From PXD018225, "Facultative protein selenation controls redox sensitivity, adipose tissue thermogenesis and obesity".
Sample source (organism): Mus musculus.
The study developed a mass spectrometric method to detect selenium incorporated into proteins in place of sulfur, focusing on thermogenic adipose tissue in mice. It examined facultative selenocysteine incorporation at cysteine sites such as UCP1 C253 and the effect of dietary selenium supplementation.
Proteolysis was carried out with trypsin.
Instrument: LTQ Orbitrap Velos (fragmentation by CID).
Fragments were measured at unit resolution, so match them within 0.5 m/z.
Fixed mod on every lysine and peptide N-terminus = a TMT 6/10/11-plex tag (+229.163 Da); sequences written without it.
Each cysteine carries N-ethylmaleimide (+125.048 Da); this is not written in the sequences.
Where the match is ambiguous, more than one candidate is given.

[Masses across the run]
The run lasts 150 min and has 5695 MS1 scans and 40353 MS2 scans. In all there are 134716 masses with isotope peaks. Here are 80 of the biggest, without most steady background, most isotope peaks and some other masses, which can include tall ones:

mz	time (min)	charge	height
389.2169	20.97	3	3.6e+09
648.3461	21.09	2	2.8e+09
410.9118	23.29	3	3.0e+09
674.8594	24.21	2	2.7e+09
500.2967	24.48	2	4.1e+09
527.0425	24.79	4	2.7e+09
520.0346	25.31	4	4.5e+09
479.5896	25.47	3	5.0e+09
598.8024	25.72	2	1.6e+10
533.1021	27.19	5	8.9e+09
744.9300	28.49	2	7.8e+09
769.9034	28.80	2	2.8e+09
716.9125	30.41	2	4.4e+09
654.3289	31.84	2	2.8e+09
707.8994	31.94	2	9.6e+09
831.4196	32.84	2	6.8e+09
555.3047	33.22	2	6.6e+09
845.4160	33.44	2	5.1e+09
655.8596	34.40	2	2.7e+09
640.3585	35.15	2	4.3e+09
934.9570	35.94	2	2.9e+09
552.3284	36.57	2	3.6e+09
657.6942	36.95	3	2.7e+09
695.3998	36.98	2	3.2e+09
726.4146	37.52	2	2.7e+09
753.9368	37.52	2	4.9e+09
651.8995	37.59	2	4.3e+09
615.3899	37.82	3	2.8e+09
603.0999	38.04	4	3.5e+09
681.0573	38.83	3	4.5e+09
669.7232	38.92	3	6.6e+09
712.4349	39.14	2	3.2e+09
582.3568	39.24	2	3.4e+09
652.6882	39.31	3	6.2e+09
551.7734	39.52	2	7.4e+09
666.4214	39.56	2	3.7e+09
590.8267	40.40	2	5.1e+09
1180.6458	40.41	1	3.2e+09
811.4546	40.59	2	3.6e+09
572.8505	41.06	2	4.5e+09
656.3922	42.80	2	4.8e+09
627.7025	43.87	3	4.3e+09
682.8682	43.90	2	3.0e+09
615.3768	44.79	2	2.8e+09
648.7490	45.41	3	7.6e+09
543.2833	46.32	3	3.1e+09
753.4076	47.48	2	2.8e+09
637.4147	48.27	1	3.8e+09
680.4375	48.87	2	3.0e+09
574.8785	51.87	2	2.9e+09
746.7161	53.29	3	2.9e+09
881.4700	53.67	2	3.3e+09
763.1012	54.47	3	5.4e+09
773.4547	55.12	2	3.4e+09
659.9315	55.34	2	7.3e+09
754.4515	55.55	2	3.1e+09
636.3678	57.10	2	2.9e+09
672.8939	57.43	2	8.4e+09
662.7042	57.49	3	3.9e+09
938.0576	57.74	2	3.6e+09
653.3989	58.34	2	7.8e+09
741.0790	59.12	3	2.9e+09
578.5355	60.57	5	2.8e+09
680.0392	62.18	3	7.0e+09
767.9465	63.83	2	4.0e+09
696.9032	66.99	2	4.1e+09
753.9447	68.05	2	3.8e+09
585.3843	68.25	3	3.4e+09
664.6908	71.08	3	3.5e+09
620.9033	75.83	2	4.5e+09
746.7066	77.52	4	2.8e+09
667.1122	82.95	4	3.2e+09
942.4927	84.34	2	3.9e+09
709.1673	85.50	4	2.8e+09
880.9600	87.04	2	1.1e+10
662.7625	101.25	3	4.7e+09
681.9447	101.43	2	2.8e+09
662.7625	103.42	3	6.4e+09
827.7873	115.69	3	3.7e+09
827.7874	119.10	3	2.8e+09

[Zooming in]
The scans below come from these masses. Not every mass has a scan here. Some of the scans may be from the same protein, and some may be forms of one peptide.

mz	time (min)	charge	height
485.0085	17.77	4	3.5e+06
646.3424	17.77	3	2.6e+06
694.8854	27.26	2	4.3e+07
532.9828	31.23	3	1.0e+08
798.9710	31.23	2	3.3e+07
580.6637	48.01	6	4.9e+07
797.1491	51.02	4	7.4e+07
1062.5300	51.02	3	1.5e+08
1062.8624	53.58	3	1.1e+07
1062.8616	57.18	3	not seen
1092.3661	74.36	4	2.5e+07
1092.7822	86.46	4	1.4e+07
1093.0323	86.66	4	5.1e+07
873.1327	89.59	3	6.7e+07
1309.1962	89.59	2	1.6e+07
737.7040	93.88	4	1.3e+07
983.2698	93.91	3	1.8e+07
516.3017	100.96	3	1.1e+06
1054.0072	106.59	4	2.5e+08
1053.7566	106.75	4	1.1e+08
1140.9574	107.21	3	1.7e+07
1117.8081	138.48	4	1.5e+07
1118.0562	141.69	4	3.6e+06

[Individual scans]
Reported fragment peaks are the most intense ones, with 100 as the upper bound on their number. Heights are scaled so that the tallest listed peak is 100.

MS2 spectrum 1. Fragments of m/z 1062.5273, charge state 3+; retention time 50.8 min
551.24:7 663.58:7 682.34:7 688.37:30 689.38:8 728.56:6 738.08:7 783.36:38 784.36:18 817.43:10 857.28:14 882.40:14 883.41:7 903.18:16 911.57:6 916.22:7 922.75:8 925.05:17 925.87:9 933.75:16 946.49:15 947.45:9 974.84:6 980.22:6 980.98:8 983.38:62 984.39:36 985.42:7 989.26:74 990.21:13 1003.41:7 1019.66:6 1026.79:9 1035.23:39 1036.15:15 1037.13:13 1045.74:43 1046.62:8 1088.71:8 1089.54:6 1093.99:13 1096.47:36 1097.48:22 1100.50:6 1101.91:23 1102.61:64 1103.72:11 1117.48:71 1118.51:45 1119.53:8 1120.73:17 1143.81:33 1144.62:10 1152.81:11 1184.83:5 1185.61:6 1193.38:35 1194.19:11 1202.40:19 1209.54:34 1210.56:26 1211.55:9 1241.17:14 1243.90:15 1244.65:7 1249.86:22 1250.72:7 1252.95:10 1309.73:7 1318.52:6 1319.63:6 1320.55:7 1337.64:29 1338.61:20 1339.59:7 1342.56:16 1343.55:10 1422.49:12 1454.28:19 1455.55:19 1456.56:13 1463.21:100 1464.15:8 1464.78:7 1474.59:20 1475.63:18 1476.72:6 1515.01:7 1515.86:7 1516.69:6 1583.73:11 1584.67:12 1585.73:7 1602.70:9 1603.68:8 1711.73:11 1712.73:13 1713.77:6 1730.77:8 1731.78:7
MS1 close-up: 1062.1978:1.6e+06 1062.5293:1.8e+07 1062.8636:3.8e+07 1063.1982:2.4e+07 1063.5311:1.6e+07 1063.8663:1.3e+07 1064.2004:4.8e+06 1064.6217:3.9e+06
Putative IDs:
1. LTEDEEGNPQLQQHQLITVTMSSDSR 99%
Annotated peaks:
y5+	551.24
y6+	682.34
b4+	688.37
b4+ isotope	689.38
y13++	738.08
y7+	783.36
y7+ isotope	784.36
b5+	817.43
y8+	882.40
y8+ isotope	883.41
b14++	925.05
b6+	946.49
b6+ isotope	947.45
y9+	983.38
y9+ isotope	984.39
b15++	989.26
b7+	1003.41
y18++	1035.23
b16++	1045.74
y10+	1096.47
y10+ isotope	1097.48
b8-NH3+	1100.50
b17++	1101.91
b8+	1117.48
b8+ isotope	1118.51
y20++	1120.73
b18-H2O++	1143.81
b18++	1152.81
b19++	1202.40
y11+	1209.54
y11+ isotope	1210.56
y22++	1249.86
y12-NH3+	1320.55
y12+	1337.64
y12+ isotope	1338.61
b10+	1342.56
b10+ isotope	1343.55
y25++	1422.49
b11+	1455.55
b11+ isotope	1456.56
y13+	1474.59
y13+ isotope	1475.63
b12+	1583.73
y14+	1602.70
y14+ isotope	1603.68
b13+	1711.73
y15+	1730.77
y15+ isotope	1731.78

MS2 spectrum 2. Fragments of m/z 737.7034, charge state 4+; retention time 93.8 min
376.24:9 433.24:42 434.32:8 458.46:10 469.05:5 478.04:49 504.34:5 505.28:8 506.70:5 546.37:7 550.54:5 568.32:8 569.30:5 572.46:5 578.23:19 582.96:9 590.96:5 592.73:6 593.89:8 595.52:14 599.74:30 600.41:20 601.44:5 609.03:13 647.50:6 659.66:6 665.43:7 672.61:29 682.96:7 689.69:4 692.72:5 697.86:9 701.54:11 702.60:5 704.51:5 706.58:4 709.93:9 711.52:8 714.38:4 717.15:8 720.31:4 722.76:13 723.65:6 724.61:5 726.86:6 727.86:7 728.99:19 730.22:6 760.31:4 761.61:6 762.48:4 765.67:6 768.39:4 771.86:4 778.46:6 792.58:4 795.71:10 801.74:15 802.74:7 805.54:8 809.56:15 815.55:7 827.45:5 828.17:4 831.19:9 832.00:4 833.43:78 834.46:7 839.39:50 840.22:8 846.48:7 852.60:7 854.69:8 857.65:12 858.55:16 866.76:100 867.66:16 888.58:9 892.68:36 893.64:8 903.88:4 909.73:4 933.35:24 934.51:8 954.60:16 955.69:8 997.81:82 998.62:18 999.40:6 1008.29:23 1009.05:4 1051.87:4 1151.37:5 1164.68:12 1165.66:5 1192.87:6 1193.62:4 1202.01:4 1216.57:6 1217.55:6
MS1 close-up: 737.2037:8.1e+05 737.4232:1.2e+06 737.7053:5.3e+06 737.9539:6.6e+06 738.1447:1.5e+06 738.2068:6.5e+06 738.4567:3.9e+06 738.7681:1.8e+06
Putative IDs:
1. IGSGNSTSPSVPLKPLPPLTLGK 99%
Annotated peaks:
y1+	376.24
y2+	433.24
y2+ isotope	434.32
y7++	478.04
y3+	546.37
y12+++	578.23
y9++	582.96
b11-H2O++	599.74
b11++	609.03
y15+++	672.61
y16+++	701.54
b7+	846.48
y6+ or y12-H2O++	857.65
y12++	866.76
b14++	892.68
b8+	933.35
b8+ isotope	934.51
y7+	954.60
y7+ isotope	955.69
b16++	997.81
y15++	1008.29
y9+	1164.68
y9+ isotope	1165.66
b11+	1216.57
b11+ isotope	1217.55

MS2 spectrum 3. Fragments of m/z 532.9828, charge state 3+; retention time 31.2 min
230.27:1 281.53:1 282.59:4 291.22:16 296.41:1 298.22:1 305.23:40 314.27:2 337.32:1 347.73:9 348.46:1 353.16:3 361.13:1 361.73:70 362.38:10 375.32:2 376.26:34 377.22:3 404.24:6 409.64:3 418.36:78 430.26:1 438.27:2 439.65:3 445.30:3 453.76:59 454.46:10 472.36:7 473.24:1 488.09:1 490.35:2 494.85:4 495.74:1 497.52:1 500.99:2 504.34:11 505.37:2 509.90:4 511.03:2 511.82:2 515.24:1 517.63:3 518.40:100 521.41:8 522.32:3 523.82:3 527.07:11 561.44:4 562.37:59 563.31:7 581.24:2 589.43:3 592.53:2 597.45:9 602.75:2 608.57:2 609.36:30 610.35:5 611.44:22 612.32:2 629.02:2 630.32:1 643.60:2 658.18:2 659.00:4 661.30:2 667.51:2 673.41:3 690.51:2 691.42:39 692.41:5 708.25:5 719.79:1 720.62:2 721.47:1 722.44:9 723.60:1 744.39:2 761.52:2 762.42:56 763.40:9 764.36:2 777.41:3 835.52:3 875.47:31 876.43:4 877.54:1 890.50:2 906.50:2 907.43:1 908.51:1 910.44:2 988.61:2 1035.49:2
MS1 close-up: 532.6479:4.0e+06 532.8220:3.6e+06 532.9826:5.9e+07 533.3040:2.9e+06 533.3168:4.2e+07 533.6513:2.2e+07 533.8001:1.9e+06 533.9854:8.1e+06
Putative IDs:
1. QNHLLAEWK 99%
Annotated peaks:
b3++	305.23
b4++	361.73
y1+	376.26
y1+ isotope	377.22
b5++	418.36
y5++	438.27
b6++	453.76
b2+	472.36
b2+ isotope	473.24
y6++	494.85
b7++	518.40
precursor-H2O+++	527.07
y2+	562.37
b3+	609.36
b3+ isotope	610.35
b8++ or y8-H2O++	611.44
y3-H2O+	673.41
y3+	691.42
y3+ isotope	692.41
b4+	722.44
b4+ isotope	723.60
y4+	762.42
y4+ isotope	763.40
b5+	835.52
y5+	875.47
y5+ isotope	876.43
b6+	906.50
b6+ isotope	907.43

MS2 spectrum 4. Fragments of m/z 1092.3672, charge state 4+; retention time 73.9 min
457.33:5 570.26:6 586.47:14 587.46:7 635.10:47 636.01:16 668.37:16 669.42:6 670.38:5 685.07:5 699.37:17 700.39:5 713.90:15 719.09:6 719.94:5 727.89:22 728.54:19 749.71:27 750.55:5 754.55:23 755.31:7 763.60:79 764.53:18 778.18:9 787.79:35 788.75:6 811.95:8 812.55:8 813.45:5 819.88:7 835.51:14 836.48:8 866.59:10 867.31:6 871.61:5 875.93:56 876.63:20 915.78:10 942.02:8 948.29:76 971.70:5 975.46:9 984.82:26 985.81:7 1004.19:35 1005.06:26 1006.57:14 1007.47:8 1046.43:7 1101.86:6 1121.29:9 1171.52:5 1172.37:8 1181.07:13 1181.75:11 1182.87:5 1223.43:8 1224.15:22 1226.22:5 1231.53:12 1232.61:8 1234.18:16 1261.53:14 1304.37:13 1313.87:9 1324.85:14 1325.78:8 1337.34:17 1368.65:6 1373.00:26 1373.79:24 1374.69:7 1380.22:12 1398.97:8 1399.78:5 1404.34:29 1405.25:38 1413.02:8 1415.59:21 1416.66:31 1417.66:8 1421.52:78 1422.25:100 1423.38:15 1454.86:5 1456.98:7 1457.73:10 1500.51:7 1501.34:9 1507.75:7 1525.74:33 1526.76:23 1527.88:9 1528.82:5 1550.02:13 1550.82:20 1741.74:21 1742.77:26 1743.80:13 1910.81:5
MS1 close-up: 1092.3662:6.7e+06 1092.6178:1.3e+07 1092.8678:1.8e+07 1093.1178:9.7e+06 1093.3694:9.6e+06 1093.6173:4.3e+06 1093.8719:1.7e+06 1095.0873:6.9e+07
Putative IDs:
1. QVEIPKDVSAPPPVSKPPAPTQPSPQPQIPCPAR 99%
Annotated peaks:
b2+	457.33
b7++	635.10
y5+	668.37
y5+ isotope	669.42
b4+	699.37
b4+ isotope	700.39
b9++	727.89
b10++	763.60
y15++	871.61
b19+++	875.93
y23+++	915.78
y24+++	948.29
y25+++	971.70
b22+++	984.82
y18++	1004.19
y8+	1006.57
y8+ isotope	1007.47
b16++	1181.07
y30+++	1223.43
y20++	1226.22
y10+	1231.53
y10+ isotope	1232.61
b19-H2O++ or y32+++	1304.37
y33+++	1337.34
y23++	1373.00
y12+	1415.59
y24++	1421.52
b9+	1454.86
y25++	1456.98
y26++	1500.51
b10-H2O+	1507.75
b10+	1525.74
b10+ isotope	1526.76
y27++	1550.02
y15+	1741.74
y15+ isotope	1742.77

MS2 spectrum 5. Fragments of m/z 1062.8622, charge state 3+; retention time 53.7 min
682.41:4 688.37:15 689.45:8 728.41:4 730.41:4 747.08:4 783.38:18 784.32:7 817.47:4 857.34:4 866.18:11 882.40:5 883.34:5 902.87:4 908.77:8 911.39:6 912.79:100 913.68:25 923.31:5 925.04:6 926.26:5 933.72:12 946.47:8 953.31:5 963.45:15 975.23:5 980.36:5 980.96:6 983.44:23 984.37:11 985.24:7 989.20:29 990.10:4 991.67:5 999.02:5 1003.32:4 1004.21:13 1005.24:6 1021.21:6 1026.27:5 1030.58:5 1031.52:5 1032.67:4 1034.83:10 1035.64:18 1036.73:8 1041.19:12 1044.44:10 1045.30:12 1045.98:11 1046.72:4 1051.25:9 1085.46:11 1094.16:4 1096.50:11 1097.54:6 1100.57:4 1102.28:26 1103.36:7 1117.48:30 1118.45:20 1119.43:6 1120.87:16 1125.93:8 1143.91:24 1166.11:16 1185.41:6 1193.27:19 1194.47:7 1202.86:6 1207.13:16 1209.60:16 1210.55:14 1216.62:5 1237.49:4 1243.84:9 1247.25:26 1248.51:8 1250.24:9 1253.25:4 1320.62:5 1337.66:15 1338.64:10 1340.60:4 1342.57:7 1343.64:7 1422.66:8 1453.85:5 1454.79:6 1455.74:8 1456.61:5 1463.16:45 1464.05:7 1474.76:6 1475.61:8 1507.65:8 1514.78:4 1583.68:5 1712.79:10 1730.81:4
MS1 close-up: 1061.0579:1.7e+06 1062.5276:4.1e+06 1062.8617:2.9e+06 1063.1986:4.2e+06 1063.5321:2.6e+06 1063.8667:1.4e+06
Putative IDs:
1. LTEDEEGNPQLQQ(deam)HQLITVTMSSDSR 40%
2. LTEDEEGNPQLQQHQLITVTMSSDSR picked at isotope +1 30%
3. LTEDEEGNPQLQ(deam)QHQLITVTMSSDSR 10%
4. LTEDEEGNPQ(deam)LQQHQLITVTMSSDSR 5%
Annotated peaks (first sequence):
y6+	682.41
b4+	688.37
b4+ isotope	689.45
y7+	783.38
y7+ isotope	784.32
b5+	817.47
y8+	882.40
b6+	946.47
y9+	983.44
y9+ isotope	984.37
y18++	1035.64
b16++	1045.98
y10+	1096.50
y10+ isotope	1097.54
b8+	1117.48
b8+ isotope	1118.45
y11+	1209.60
y11+ isotope	1210.55
y22++	1250.24
b20++	1253.25
y12-NH3+	1320.62
y12+	1337.66
y12+ isotope	1338.64
b10+	1342.57
b10+ isotope	1343.64
y25++	1422.66
b11+	1455.74
b11+ isotope	1456.61
b24++	1463.16
y13+	1474.76
b12+	1583.68
b13+	1712.79

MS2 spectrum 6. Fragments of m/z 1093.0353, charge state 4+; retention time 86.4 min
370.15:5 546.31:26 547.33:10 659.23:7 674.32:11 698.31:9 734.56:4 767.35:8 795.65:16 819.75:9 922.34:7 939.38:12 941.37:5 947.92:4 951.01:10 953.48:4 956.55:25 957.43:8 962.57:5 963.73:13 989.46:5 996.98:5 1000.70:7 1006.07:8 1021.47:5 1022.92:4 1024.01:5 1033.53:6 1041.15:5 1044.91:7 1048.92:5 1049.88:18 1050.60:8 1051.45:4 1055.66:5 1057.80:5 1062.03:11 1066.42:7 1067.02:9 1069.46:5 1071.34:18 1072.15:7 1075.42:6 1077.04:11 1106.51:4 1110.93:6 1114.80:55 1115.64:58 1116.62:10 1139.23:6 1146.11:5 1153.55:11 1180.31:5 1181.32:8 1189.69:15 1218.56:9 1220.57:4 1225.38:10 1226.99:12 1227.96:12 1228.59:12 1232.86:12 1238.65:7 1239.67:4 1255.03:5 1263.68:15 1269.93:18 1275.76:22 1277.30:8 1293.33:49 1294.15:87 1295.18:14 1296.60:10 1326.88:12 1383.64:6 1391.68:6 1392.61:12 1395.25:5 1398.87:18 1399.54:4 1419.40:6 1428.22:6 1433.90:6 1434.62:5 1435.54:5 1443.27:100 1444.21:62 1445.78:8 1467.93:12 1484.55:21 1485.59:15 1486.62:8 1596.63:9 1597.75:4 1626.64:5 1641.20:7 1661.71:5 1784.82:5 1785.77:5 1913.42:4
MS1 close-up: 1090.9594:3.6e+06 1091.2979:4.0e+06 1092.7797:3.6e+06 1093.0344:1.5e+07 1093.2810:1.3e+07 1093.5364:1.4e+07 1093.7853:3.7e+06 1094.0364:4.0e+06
Putative IDs:
1. RLYQGN(deam)LLEESGPPPESMPEMPTTPPAESSIEQPGSQSA 60%
2. RLYQGNLLEESGPPPESMPEMPTTPPAESSIEQPGSQSA picked at isotope +1 15%
3. RLYQ(deam)GNLLEESGPPPESMPEMPTTPPAESSIEQPGSQSA 10%
Annotated peaks (first sequence):
y6+	546.31
y6+ isotope	547.33
y7+	674.32
b6+	962.57
b16++	1006.07
b17++	1049.88
b7+	1075.42
b18++	1114.80
b20++	1228.59
b21++	1293.33
b23++	1392.61
b24++	1443.27
y15+	1484.55
y15+ isotope	1485.59
b14+	1784.82
b14+ isotope	1785.77

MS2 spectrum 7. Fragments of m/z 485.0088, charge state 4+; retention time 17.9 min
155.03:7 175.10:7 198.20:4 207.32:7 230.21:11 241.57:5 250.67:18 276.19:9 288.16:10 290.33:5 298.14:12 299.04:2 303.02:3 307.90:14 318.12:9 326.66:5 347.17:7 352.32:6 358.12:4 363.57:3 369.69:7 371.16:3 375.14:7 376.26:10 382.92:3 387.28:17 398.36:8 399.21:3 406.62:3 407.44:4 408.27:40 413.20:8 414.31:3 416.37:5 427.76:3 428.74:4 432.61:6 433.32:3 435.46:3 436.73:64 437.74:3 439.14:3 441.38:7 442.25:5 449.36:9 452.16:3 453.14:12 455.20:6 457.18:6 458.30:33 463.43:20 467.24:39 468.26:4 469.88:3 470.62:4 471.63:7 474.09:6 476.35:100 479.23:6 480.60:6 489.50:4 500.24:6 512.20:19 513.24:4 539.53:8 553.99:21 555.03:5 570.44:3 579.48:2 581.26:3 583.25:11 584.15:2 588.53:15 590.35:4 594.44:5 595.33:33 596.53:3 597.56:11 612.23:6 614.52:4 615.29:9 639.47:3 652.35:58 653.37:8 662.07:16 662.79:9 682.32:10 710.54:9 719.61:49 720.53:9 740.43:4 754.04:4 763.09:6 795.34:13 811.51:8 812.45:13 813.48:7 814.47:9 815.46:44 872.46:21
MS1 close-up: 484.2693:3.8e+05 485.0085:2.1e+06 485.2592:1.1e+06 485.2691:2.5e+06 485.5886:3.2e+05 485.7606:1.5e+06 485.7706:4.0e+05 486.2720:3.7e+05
Putative IDs:
1. LRDHLLESEDSHTR 99%
Annotated peaks:
y1+	175.10
y4++ or b2++	250.67
y2+	276.19
b3++	307.90
b4++	376.26
y3+	413.20
y3+ isotope	414.31
y4+	500.24
b7++	553.99
b8-H2O++ or b13+++	588.53
b8++	597.56
b3+	614.52
y5+	615.29
b9++	662.07
y11++	662.79
b10-H2O++	710.54
b10++	719.61

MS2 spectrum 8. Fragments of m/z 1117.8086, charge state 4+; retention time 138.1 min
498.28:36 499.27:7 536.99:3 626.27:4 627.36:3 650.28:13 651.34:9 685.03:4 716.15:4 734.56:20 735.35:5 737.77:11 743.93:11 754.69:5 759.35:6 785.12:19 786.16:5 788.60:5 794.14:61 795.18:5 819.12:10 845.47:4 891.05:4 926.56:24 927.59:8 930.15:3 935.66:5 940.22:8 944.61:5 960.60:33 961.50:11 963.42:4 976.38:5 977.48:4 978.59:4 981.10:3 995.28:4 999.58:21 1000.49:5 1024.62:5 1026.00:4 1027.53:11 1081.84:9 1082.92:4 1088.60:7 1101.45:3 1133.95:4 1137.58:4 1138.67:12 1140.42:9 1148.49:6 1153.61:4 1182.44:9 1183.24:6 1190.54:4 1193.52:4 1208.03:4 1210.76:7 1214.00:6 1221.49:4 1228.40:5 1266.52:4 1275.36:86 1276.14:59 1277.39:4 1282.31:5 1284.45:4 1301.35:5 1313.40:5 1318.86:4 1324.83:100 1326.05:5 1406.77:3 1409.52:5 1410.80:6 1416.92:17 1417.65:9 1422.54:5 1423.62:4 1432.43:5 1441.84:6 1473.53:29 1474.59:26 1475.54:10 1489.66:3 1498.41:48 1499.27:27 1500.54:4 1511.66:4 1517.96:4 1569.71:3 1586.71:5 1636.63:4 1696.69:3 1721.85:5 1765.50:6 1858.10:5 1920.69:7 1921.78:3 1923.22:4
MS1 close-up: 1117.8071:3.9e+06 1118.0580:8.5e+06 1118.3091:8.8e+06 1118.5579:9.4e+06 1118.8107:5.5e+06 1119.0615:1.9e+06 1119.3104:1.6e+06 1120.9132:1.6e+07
Putative IDs:
1. DADFGTVHGAVSVTPPAPTLLSGEPWYPWYSWQQPPER 99%
Annotated peaks:
y4+	498.28
y4+ isotope	499.27
y5+	626.27
b11++ or a4+	650.28
b13-H2O++	734.56
y11++	737.77
b14-H2O++	785.12
b14++	794.14
y12++	819.12
b17++	926.56
b7+	935.66
y14++	960.60
y8+	1027.53
b20++	1081.84
b21++	1138.67
b22++ or b10-H2O+	1182.44
y9+	1190.54
b24++	1275.36
b26++	1416.92
y24++	1441.84
y11+	1473.53
y11+ isotope	1474.59
b27++	1498.41
b14+	1586.71
y12+	1636.63
b32++	1858.10

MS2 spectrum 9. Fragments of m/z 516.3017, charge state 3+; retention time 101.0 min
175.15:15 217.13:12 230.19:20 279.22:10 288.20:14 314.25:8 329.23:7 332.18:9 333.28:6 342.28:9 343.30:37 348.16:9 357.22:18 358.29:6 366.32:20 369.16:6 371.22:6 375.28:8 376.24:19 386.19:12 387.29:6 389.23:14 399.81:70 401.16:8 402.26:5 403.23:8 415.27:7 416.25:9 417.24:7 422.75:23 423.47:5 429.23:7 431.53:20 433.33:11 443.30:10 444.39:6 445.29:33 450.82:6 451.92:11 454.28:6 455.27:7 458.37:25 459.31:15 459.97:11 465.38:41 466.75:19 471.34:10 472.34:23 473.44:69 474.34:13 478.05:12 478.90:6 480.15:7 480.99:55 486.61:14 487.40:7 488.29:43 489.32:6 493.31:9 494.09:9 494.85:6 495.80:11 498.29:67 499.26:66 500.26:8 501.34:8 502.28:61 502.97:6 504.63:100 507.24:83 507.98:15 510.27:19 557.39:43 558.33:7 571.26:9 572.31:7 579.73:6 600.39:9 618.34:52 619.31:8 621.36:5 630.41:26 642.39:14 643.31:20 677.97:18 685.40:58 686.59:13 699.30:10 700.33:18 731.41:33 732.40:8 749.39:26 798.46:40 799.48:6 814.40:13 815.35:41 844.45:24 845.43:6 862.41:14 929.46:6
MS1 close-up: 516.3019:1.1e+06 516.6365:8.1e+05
Putative IDs:
1. DLVQLMTQTLR 99%
Annotated peaks:
y1+	175.15
y2+	288.20
y3-H2O+	371.22
y6++	375.28
y3+	389.23
b5++	399.81
b2+	458.37
b6++	465.38
y8++	495.80
b3+	557.39
b3+ isotope	558.33
y5+	618.34
y5+ isotope	619.31
b9-H2O++	621.36
b9++	630.41
b4+	685.40
b4+ isotope	686.59
y6+	749.39
b5+	798.46
b5+ isotope	799.48
y7+	862.41
b6+	929.46

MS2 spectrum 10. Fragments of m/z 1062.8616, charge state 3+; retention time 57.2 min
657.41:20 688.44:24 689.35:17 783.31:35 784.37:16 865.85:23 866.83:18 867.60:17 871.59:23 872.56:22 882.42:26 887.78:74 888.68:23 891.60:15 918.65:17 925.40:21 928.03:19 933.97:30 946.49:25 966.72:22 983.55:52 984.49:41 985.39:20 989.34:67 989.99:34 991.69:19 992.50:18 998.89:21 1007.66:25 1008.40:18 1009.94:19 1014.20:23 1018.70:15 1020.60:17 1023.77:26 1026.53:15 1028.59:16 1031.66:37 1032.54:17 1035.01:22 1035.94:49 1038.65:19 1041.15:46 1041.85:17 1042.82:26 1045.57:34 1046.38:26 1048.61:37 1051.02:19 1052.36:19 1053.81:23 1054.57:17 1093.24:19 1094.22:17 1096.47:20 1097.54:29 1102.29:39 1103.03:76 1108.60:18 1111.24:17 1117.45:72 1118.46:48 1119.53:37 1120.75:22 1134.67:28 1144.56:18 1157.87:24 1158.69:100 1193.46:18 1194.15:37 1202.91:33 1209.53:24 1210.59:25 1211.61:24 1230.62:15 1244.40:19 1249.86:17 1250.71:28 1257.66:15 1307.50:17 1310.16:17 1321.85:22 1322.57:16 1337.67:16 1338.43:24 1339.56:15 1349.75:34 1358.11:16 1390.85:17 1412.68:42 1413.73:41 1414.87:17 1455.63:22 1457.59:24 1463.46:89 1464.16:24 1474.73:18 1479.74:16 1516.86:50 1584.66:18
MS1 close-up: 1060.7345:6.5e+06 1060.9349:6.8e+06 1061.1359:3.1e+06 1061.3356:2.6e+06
Putative IDs:
1. LTEDEEGN(deam)PQLQQHQLITVTMSSDSR 40%
2. LTEDEEGNPQLQQHQLITVTMSSDSR picked at isotope +1 30%
3. LTEDEEGNPQLQ(deam)QHQLITVTMSSDSR 15%
4. LTEDEEGNPQ(deam)LQQHQLITVTMSSDSR 5%
Annotated peaks (first sequence):
b4+	688.44
y7+	783.31
y7+ isotope	784.37
y15++	865.85
y8+	882.42
b14++	925.40
b6+	946.49
y9+	983.55
y9+ isotope	984.49
b15++	989.34
y18++	1035.01
y10+	1096.47
b17++	1103.03
b19++	1202.91
y11+	1209.53
y23++	1307.50
y12+	1337.67
b24++	1463.46
y13+	1474.73
b12+	1584.66

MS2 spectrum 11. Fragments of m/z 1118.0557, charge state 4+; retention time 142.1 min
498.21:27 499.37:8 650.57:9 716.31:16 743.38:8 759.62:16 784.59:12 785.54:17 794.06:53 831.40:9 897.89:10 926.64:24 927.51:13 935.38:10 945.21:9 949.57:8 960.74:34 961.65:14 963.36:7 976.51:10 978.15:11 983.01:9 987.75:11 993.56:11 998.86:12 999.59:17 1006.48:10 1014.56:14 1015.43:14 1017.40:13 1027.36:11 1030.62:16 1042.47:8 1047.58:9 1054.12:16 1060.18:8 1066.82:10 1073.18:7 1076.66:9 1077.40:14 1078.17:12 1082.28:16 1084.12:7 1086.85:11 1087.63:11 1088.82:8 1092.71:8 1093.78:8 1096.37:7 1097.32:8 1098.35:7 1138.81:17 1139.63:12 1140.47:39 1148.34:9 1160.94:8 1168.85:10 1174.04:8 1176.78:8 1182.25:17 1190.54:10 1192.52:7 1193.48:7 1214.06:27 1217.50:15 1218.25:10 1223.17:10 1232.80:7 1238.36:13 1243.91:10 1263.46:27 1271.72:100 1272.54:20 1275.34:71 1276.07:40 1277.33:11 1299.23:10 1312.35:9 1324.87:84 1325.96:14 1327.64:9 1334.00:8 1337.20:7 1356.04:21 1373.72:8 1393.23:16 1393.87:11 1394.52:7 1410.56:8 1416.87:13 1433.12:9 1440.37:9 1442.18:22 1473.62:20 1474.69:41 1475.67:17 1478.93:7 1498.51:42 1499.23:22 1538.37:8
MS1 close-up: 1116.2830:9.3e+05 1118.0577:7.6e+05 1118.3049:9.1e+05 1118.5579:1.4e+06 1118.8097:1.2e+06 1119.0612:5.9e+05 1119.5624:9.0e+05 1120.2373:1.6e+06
Putative IDs:
1. DADFGTVHGAVSVTPPAPTLLSGEPWYPWYSWQQPPER picked at isotope +1 40%
2. DADFGTVHGAVSVTPPAPTLLSGEPWYPWYSWQQ(deam)PPER 10%
3. DADFGTVHGAVSVTPPAPTLLSGEPWYPWYSWQ(deam)QPPER 10%
Annotated peaks (first sequence):
y4+	498.21
y4+ isotope	499.37
b11++	650.57
b13++	743.38
b14++	794.06
b17++	926.64
b7+	935.38
y14++	960.74
y8+	1027.36
b20-H2O++	1073.18
b20++	1082.28
y17++	1097.32
b21++	1138.81
b22++	1182.25
y9+	1190.54
b24++	1275.34
y23++	1393.23
b26++	1416.87
y11+	1473.62
b27++	1498.51

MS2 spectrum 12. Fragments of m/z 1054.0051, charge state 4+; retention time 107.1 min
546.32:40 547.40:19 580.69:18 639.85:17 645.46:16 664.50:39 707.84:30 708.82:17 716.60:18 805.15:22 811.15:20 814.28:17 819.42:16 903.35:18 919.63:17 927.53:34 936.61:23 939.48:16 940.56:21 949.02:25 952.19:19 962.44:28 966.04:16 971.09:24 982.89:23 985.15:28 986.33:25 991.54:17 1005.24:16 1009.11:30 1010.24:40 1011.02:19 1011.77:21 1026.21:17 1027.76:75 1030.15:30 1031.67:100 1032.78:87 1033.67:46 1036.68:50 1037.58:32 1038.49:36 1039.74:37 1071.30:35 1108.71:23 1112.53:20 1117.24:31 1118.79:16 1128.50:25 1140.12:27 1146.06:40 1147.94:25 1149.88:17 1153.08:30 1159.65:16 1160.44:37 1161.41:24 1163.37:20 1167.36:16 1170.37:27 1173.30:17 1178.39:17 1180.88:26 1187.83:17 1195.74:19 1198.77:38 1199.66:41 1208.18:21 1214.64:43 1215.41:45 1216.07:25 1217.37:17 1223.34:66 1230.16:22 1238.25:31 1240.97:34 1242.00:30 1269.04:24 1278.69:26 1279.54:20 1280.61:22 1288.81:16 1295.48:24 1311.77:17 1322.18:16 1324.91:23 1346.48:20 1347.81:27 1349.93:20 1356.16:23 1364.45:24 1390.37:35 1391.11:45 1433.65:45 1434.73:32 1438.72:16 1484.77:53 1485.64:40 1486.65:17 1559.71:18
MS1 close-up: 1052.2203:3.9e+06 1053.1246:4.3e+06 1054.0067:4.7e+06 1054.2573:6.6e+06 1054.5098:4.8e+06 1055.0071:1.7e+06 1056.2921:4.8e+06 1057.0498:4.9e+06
Putative IDs:
1. LYQGNLLEESGPPPESMPEMPTTPPAESSIEQPGSQSA picked at isotope +1 45%
2. LYQGNLLEESGPPPESMPEMPTTPPAESSIEQ(deam)PGSQSA 10%
Annotated peaks (first sequence):
y6+	546.32
y6+ isotope	547.40
b7+	1031.67
b19++	1149.88
b20++	1215.41
y15+	1484.77
y15+ isotope	1485.64

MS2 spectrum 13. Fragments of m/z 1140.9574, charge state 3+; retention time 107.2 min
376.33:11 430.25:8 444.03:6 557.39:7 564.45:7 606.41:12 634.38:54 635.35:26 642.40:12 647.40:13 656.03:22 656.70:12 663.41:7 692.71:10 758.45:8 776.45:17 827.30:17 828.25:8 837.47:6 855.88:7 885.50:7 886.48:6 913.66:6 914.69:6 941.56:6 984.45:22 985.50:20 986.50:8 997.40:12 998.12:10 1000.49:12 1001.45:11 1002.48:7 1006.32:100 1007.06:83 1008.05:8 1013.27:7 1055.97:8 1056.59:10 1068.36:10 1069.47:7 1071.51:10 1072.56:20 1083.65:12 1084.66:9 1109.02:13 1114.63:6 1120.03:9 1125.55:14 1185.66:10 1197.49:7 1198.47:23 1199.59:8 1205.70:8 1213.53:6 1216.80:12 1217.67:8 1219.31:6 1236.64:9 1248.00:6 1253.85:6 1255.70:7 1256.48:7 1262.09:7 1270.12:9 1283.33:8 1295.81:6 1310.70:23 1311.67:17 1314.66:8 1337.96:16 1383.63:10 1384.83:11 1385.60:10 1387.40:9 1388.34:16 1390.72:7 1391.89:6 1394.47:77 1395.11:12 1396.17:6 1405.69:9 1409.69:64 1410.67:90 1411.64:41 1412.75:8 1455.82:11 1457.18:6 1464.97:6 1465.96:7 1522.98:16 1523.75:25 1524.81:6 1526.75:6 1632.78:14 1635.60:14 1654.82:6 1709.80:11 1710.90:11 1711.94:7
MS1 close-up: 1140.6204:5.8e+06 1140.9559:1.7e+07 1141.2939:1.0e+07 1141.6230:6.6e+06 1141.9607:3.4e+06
Putative IDs: not identified

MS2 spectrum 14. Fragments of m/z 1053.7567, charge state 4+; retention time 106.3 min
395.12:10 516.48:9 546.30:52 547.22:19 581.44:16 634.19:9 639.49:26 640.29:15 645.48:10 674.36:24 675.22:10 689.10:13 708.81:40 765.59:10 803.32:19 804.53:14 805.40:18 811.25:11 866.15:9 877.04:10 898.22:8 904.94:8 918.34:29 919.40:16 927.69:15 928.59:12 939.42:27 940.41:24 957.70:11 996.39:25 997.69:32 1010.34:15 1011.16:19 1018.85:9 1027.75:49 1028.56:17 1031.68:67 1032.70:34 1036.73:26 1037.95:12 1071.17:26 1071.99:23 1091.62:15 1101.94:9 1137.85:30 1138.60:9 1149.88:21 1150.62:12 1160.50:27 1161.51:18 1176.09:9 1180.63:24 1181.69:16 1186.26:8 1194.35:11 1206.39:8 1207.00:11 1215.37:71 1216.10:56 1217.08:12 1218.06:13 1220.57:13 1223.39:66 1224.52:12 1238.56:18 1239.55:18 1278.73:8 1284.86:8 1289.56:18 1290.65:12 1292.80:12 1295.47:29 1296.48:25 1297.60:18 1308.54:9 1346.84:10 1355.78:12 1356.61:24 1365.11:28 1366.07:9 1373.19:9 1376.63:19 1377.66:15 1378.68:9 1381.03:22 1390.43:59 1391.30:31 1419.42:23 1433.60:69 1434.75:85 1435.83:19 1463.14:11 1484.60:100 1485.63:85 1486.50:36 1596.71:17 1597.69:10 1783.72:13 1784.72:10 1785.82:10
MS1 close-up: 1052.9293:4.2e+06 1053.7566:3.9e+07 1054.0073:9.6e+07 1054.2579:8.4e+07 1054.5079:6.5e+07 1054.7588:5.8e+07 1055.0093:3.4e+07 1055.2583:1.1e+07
Putative IDs:
1. LYQGNLLEESGPPPESMPEMPTTPPAESSIEQPGSQSA 90%
Annotated peaks:
y6+	546.30
y6+ isotope	547.22
b3+	634.19
y7+ or b4-NH3+	674.36
y8+	803.32
b5+	805.40
b6+	918.34
b6+ isotope	919.40
b7+	1031.68
b7+ isotope	1032.70
b8+	1160.50
b8+ isotope	1161.51
b20++	1215.37
b9+	1289.56
b23-H2O++	1355.78
b10+	1376.63
b10+ isotope	1377.66
b11+	1433.60
y15+	1484.60
y15+ isotope	1485.63
y18+	1783.72
y18+ isotope	1784.72

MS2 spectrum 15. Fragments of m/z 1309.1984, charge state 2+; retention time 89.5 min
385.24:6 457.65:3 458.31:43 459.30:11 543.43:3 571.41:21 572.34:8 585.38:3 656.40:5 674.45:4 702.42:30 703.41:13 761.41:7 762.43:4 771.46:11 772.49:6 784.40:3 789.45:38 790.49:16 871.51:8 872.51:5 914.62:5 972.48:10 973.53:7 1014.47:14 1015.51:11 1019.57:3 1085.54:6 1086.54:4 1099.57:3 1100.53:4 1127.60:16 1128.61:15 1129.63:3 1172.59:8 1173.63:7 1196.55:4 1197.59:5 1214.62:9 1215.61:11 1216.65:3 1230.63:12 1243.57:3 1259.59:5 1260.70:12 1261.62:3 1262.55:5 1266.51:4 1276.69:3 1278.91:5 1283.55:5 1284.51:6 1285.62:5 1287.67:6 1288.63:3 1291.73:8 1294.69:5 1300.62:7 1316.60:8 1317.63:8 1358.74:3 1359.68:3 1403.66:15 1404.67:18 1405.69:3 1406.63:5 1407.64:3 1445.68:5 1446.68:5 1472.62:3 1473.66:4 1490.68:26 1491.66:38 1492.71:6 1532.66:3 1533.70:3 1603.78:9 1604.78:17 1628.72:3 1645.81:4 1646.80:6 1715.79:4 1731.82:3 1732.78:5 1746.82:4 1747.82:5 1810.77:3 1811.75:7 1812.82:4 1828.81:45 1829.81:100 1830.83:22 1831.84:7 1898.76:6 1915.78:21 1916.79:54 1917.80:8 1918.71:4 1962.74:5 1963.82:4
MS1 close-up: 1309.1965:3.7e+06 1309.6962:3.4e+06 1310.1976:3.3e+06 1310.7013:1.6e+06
Putative IDs:
1. LDIMSPQLSSGSSLTSQAAEPLR 99%
Annotated peaks:
y3+	385.24
b2+	458.31
b2+ isotope	459.30
a3+	543.43
b3+	571.41
b3+ isotope	572.34
y5+	585.38
y6+	656.40
a4+	674.45
b4+	702.42
b4+ isotope	703.41
a5+	761.41
b5-H2O+	771.46
b5-H2O+ isotope	772.49
y7+	784.40
b5+	789.45
b5+ isotope	790.49
y8+	871.51
y8+ isotope	872.51
y9+	972.48
y9+ isotope	973.53
b7+	1014.47
b7+ isotope	1015.51
y10+	1085.54
y10+ isotope	1086.54
a8+	1099.57
b8+	1127.60
y11+	1172.59
b9-H2O+	1196.55
b9-NH3+	1197.59
b9+	1214.62
y12+	1259.59
b10-H2O+	1283.55
y13+	1316.60
y13+ isotope	1317.63
b11+	1358.74
y14+	1403.66
b12+	1445.68
b12+ isotope	1446.68
y15-H2O+	1472.62
y15-NH3+	1473.66
y15+	1490.68
b13+	1532.66
b13+ isotope	1533.70
y16+	1603.78
b14-NH3+	1628.72
b14+	1645.81
y17+	1731.82
b15+	1746.82
y18+	1828.81
y19+	1915.78

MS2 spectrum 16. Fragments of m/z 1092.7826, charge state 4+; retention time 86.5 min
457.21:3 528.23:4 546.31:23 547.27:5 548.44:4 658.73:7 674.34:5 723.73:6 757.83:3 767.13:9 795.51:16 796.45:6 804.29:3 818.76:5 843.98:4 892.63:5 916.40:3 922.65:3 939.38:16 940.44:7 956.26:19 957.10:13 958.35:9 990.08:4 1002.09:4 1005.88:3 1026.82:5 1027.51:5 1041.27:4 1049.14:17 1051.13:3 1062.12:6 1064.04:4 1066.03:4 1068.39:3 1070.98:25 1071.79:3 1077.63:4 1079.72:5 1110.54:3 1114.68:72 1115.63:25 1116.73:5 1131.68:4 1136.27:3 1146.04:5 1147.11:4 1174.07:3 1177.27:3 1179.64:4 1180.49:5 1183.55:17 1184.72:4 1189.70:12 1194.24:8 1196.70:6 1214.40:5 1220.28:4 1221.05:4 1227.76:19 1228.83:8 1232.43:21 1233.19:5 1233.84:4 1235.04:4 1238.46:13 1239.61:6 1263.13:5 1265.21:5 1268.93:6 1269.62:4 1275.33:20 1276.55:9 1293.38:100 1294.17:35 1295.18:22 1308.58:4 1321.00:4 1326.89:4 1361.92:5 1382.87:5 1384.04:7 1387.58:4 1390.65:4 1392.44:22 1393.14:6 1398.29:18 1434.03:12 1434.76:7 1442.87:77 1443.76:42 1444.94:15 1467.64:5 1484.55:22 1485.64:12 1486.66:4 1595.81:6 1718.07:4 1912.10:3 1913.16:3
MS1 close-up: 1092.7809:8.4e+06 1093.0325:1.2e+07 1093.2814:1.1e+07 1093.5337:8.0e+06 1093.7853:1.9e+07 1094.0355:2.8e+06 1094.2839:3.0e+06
Relative to scan 14, the neutral mass is about 156.10 Da heavier. Shared peaks include that scan's y6+ and y15+. Shifted by that mass, divided by the ion's charge: that scan's b20++ to 1293.38 (b21++ here).
Putative IDs:
1. RLYQGNLLEESGPPPESMPEMPTTPPAESSIEQPGSQSA 90%
Annotated peaks:
y6-H2O+	528.23
y6+	546.31
y6+ isotope	547.27
y7+	674.34
b11++	767.13
b12++	795.51
y9+	916.40
b17++	1049.14
b18++	1114.68
b20++	1227.76
b21++	1293.38
y14+	1387.58
b23++	1392.44
b24++	1442.87
y15-NH3+	1467.64
y15+	1484.55
y15+ isotope	1485.64
b33++	1912.10

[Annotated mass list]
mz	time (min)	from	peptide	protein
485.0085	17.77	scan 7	LRDHLLESEDSHTR	Trip11
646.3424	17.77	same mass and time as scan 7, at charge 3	LRDHLLESEDSHTR	Trip11
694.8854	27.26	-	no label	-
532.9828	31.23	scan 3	QNHLLAEWK	Trip11
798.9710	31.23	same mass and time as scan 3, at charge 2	QNHLLAEWK	Trip11
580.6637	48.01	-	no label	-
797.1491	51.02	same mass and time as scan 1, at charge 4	LTEDEEGNPQLQQHQLITVTMSSDSR	Pdhx
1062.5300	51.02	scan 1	LTEDEEGNPQLQQHQLITVTMSSDSR	Pdhx
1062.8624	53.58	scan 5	LTEDEEGNPQLQQ(deam)HQLITVTMSSDSR (modification uncertain)	Pdhx
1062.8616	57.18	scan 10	LTEDEEGN(deam)PQLQQHQLITVTMSSDSR (modification uncertain)	Pdhx
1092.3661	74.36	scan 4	QVEIPKDVSAPPPVSKPPAPTQPSPQPQIPCPAR	Pdhx
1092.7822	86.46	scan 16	RLYQGNLLEESGPPPESMPEMPTTPPAESSIEQPGSQSA	Mrps18b
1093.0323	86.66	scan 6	RLYQGN(deam)LLEESGPPPESMPEMPTTPPAESSIEQPGSQSA (uncertain)	Mrps18b
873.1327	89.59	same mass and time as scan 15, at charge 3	LDIMSPQLSSGSSLTSQAAEPLR	Trip11
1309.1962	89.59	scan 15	LDIMSPQLSSGSSLTSQAAEPLR	Trip11
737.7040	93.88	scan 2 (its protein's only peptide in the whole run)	IGSGNSTSPSVPLKPLPPLTLGK	Ints12 (rests on one peptide)
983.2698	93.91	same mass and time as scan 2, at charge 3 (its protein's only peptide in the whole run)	IGSGNSTSPSVPLKPLPPLTLGK	Ints12 (rests on one peptide)
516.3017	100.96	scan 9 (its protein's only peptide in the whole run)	DLVQLMTQTLR	Nek4 (rests on one peptide)
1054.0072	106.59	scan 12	LYQGNLLEESGPPPESMPEMPTTPPAESSIEQPGSQSA picked at isotope +1 (only a guess)	Mrps18b, if the peptide is right
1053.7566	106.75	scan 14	LYQGNLLEESGPPPESMPEMPTTPPAESSIEQPGSQSA	Mrps18b
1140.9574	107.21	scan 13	no label	-
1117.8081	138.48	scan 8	DADFGTVHGAVSVTPPAPTLLSGEPWYPWYSWQQPPER	Mrps18b
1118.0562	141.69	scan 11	DADFGTVHGAVSVTPPAPTLLSGEPWYPWYSWQQPPER picked at isotope +1 (only a guess)	Mrps18b, if the peptide is right

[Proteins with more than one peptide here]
- Scans 1, 4, 5 and 10: 2 peptides of Pyruvate dehydrogenase protein X component, mitochondrial (Pdhx, Q8BKZ9). These scans cover residues 140-173 and 451-476 of its 501 residues.
- Scans 3, 7 and 15: 3 peptides of Thyroid hormone receptor interactor 11 (Trip11, B2RY51). These scans cover residues 1306-1328, 1581-1594 and 1695-1703 of its 1976 residues.
- Scans 6, 8, 14 and 16: 3 peptides of Small ribosomal subunit protein mS40 (Mrps18b, Q99N84). These scans cover residues 172-209 and 216-254 of its 254 residues. Scans 11 and 12 may belong here too.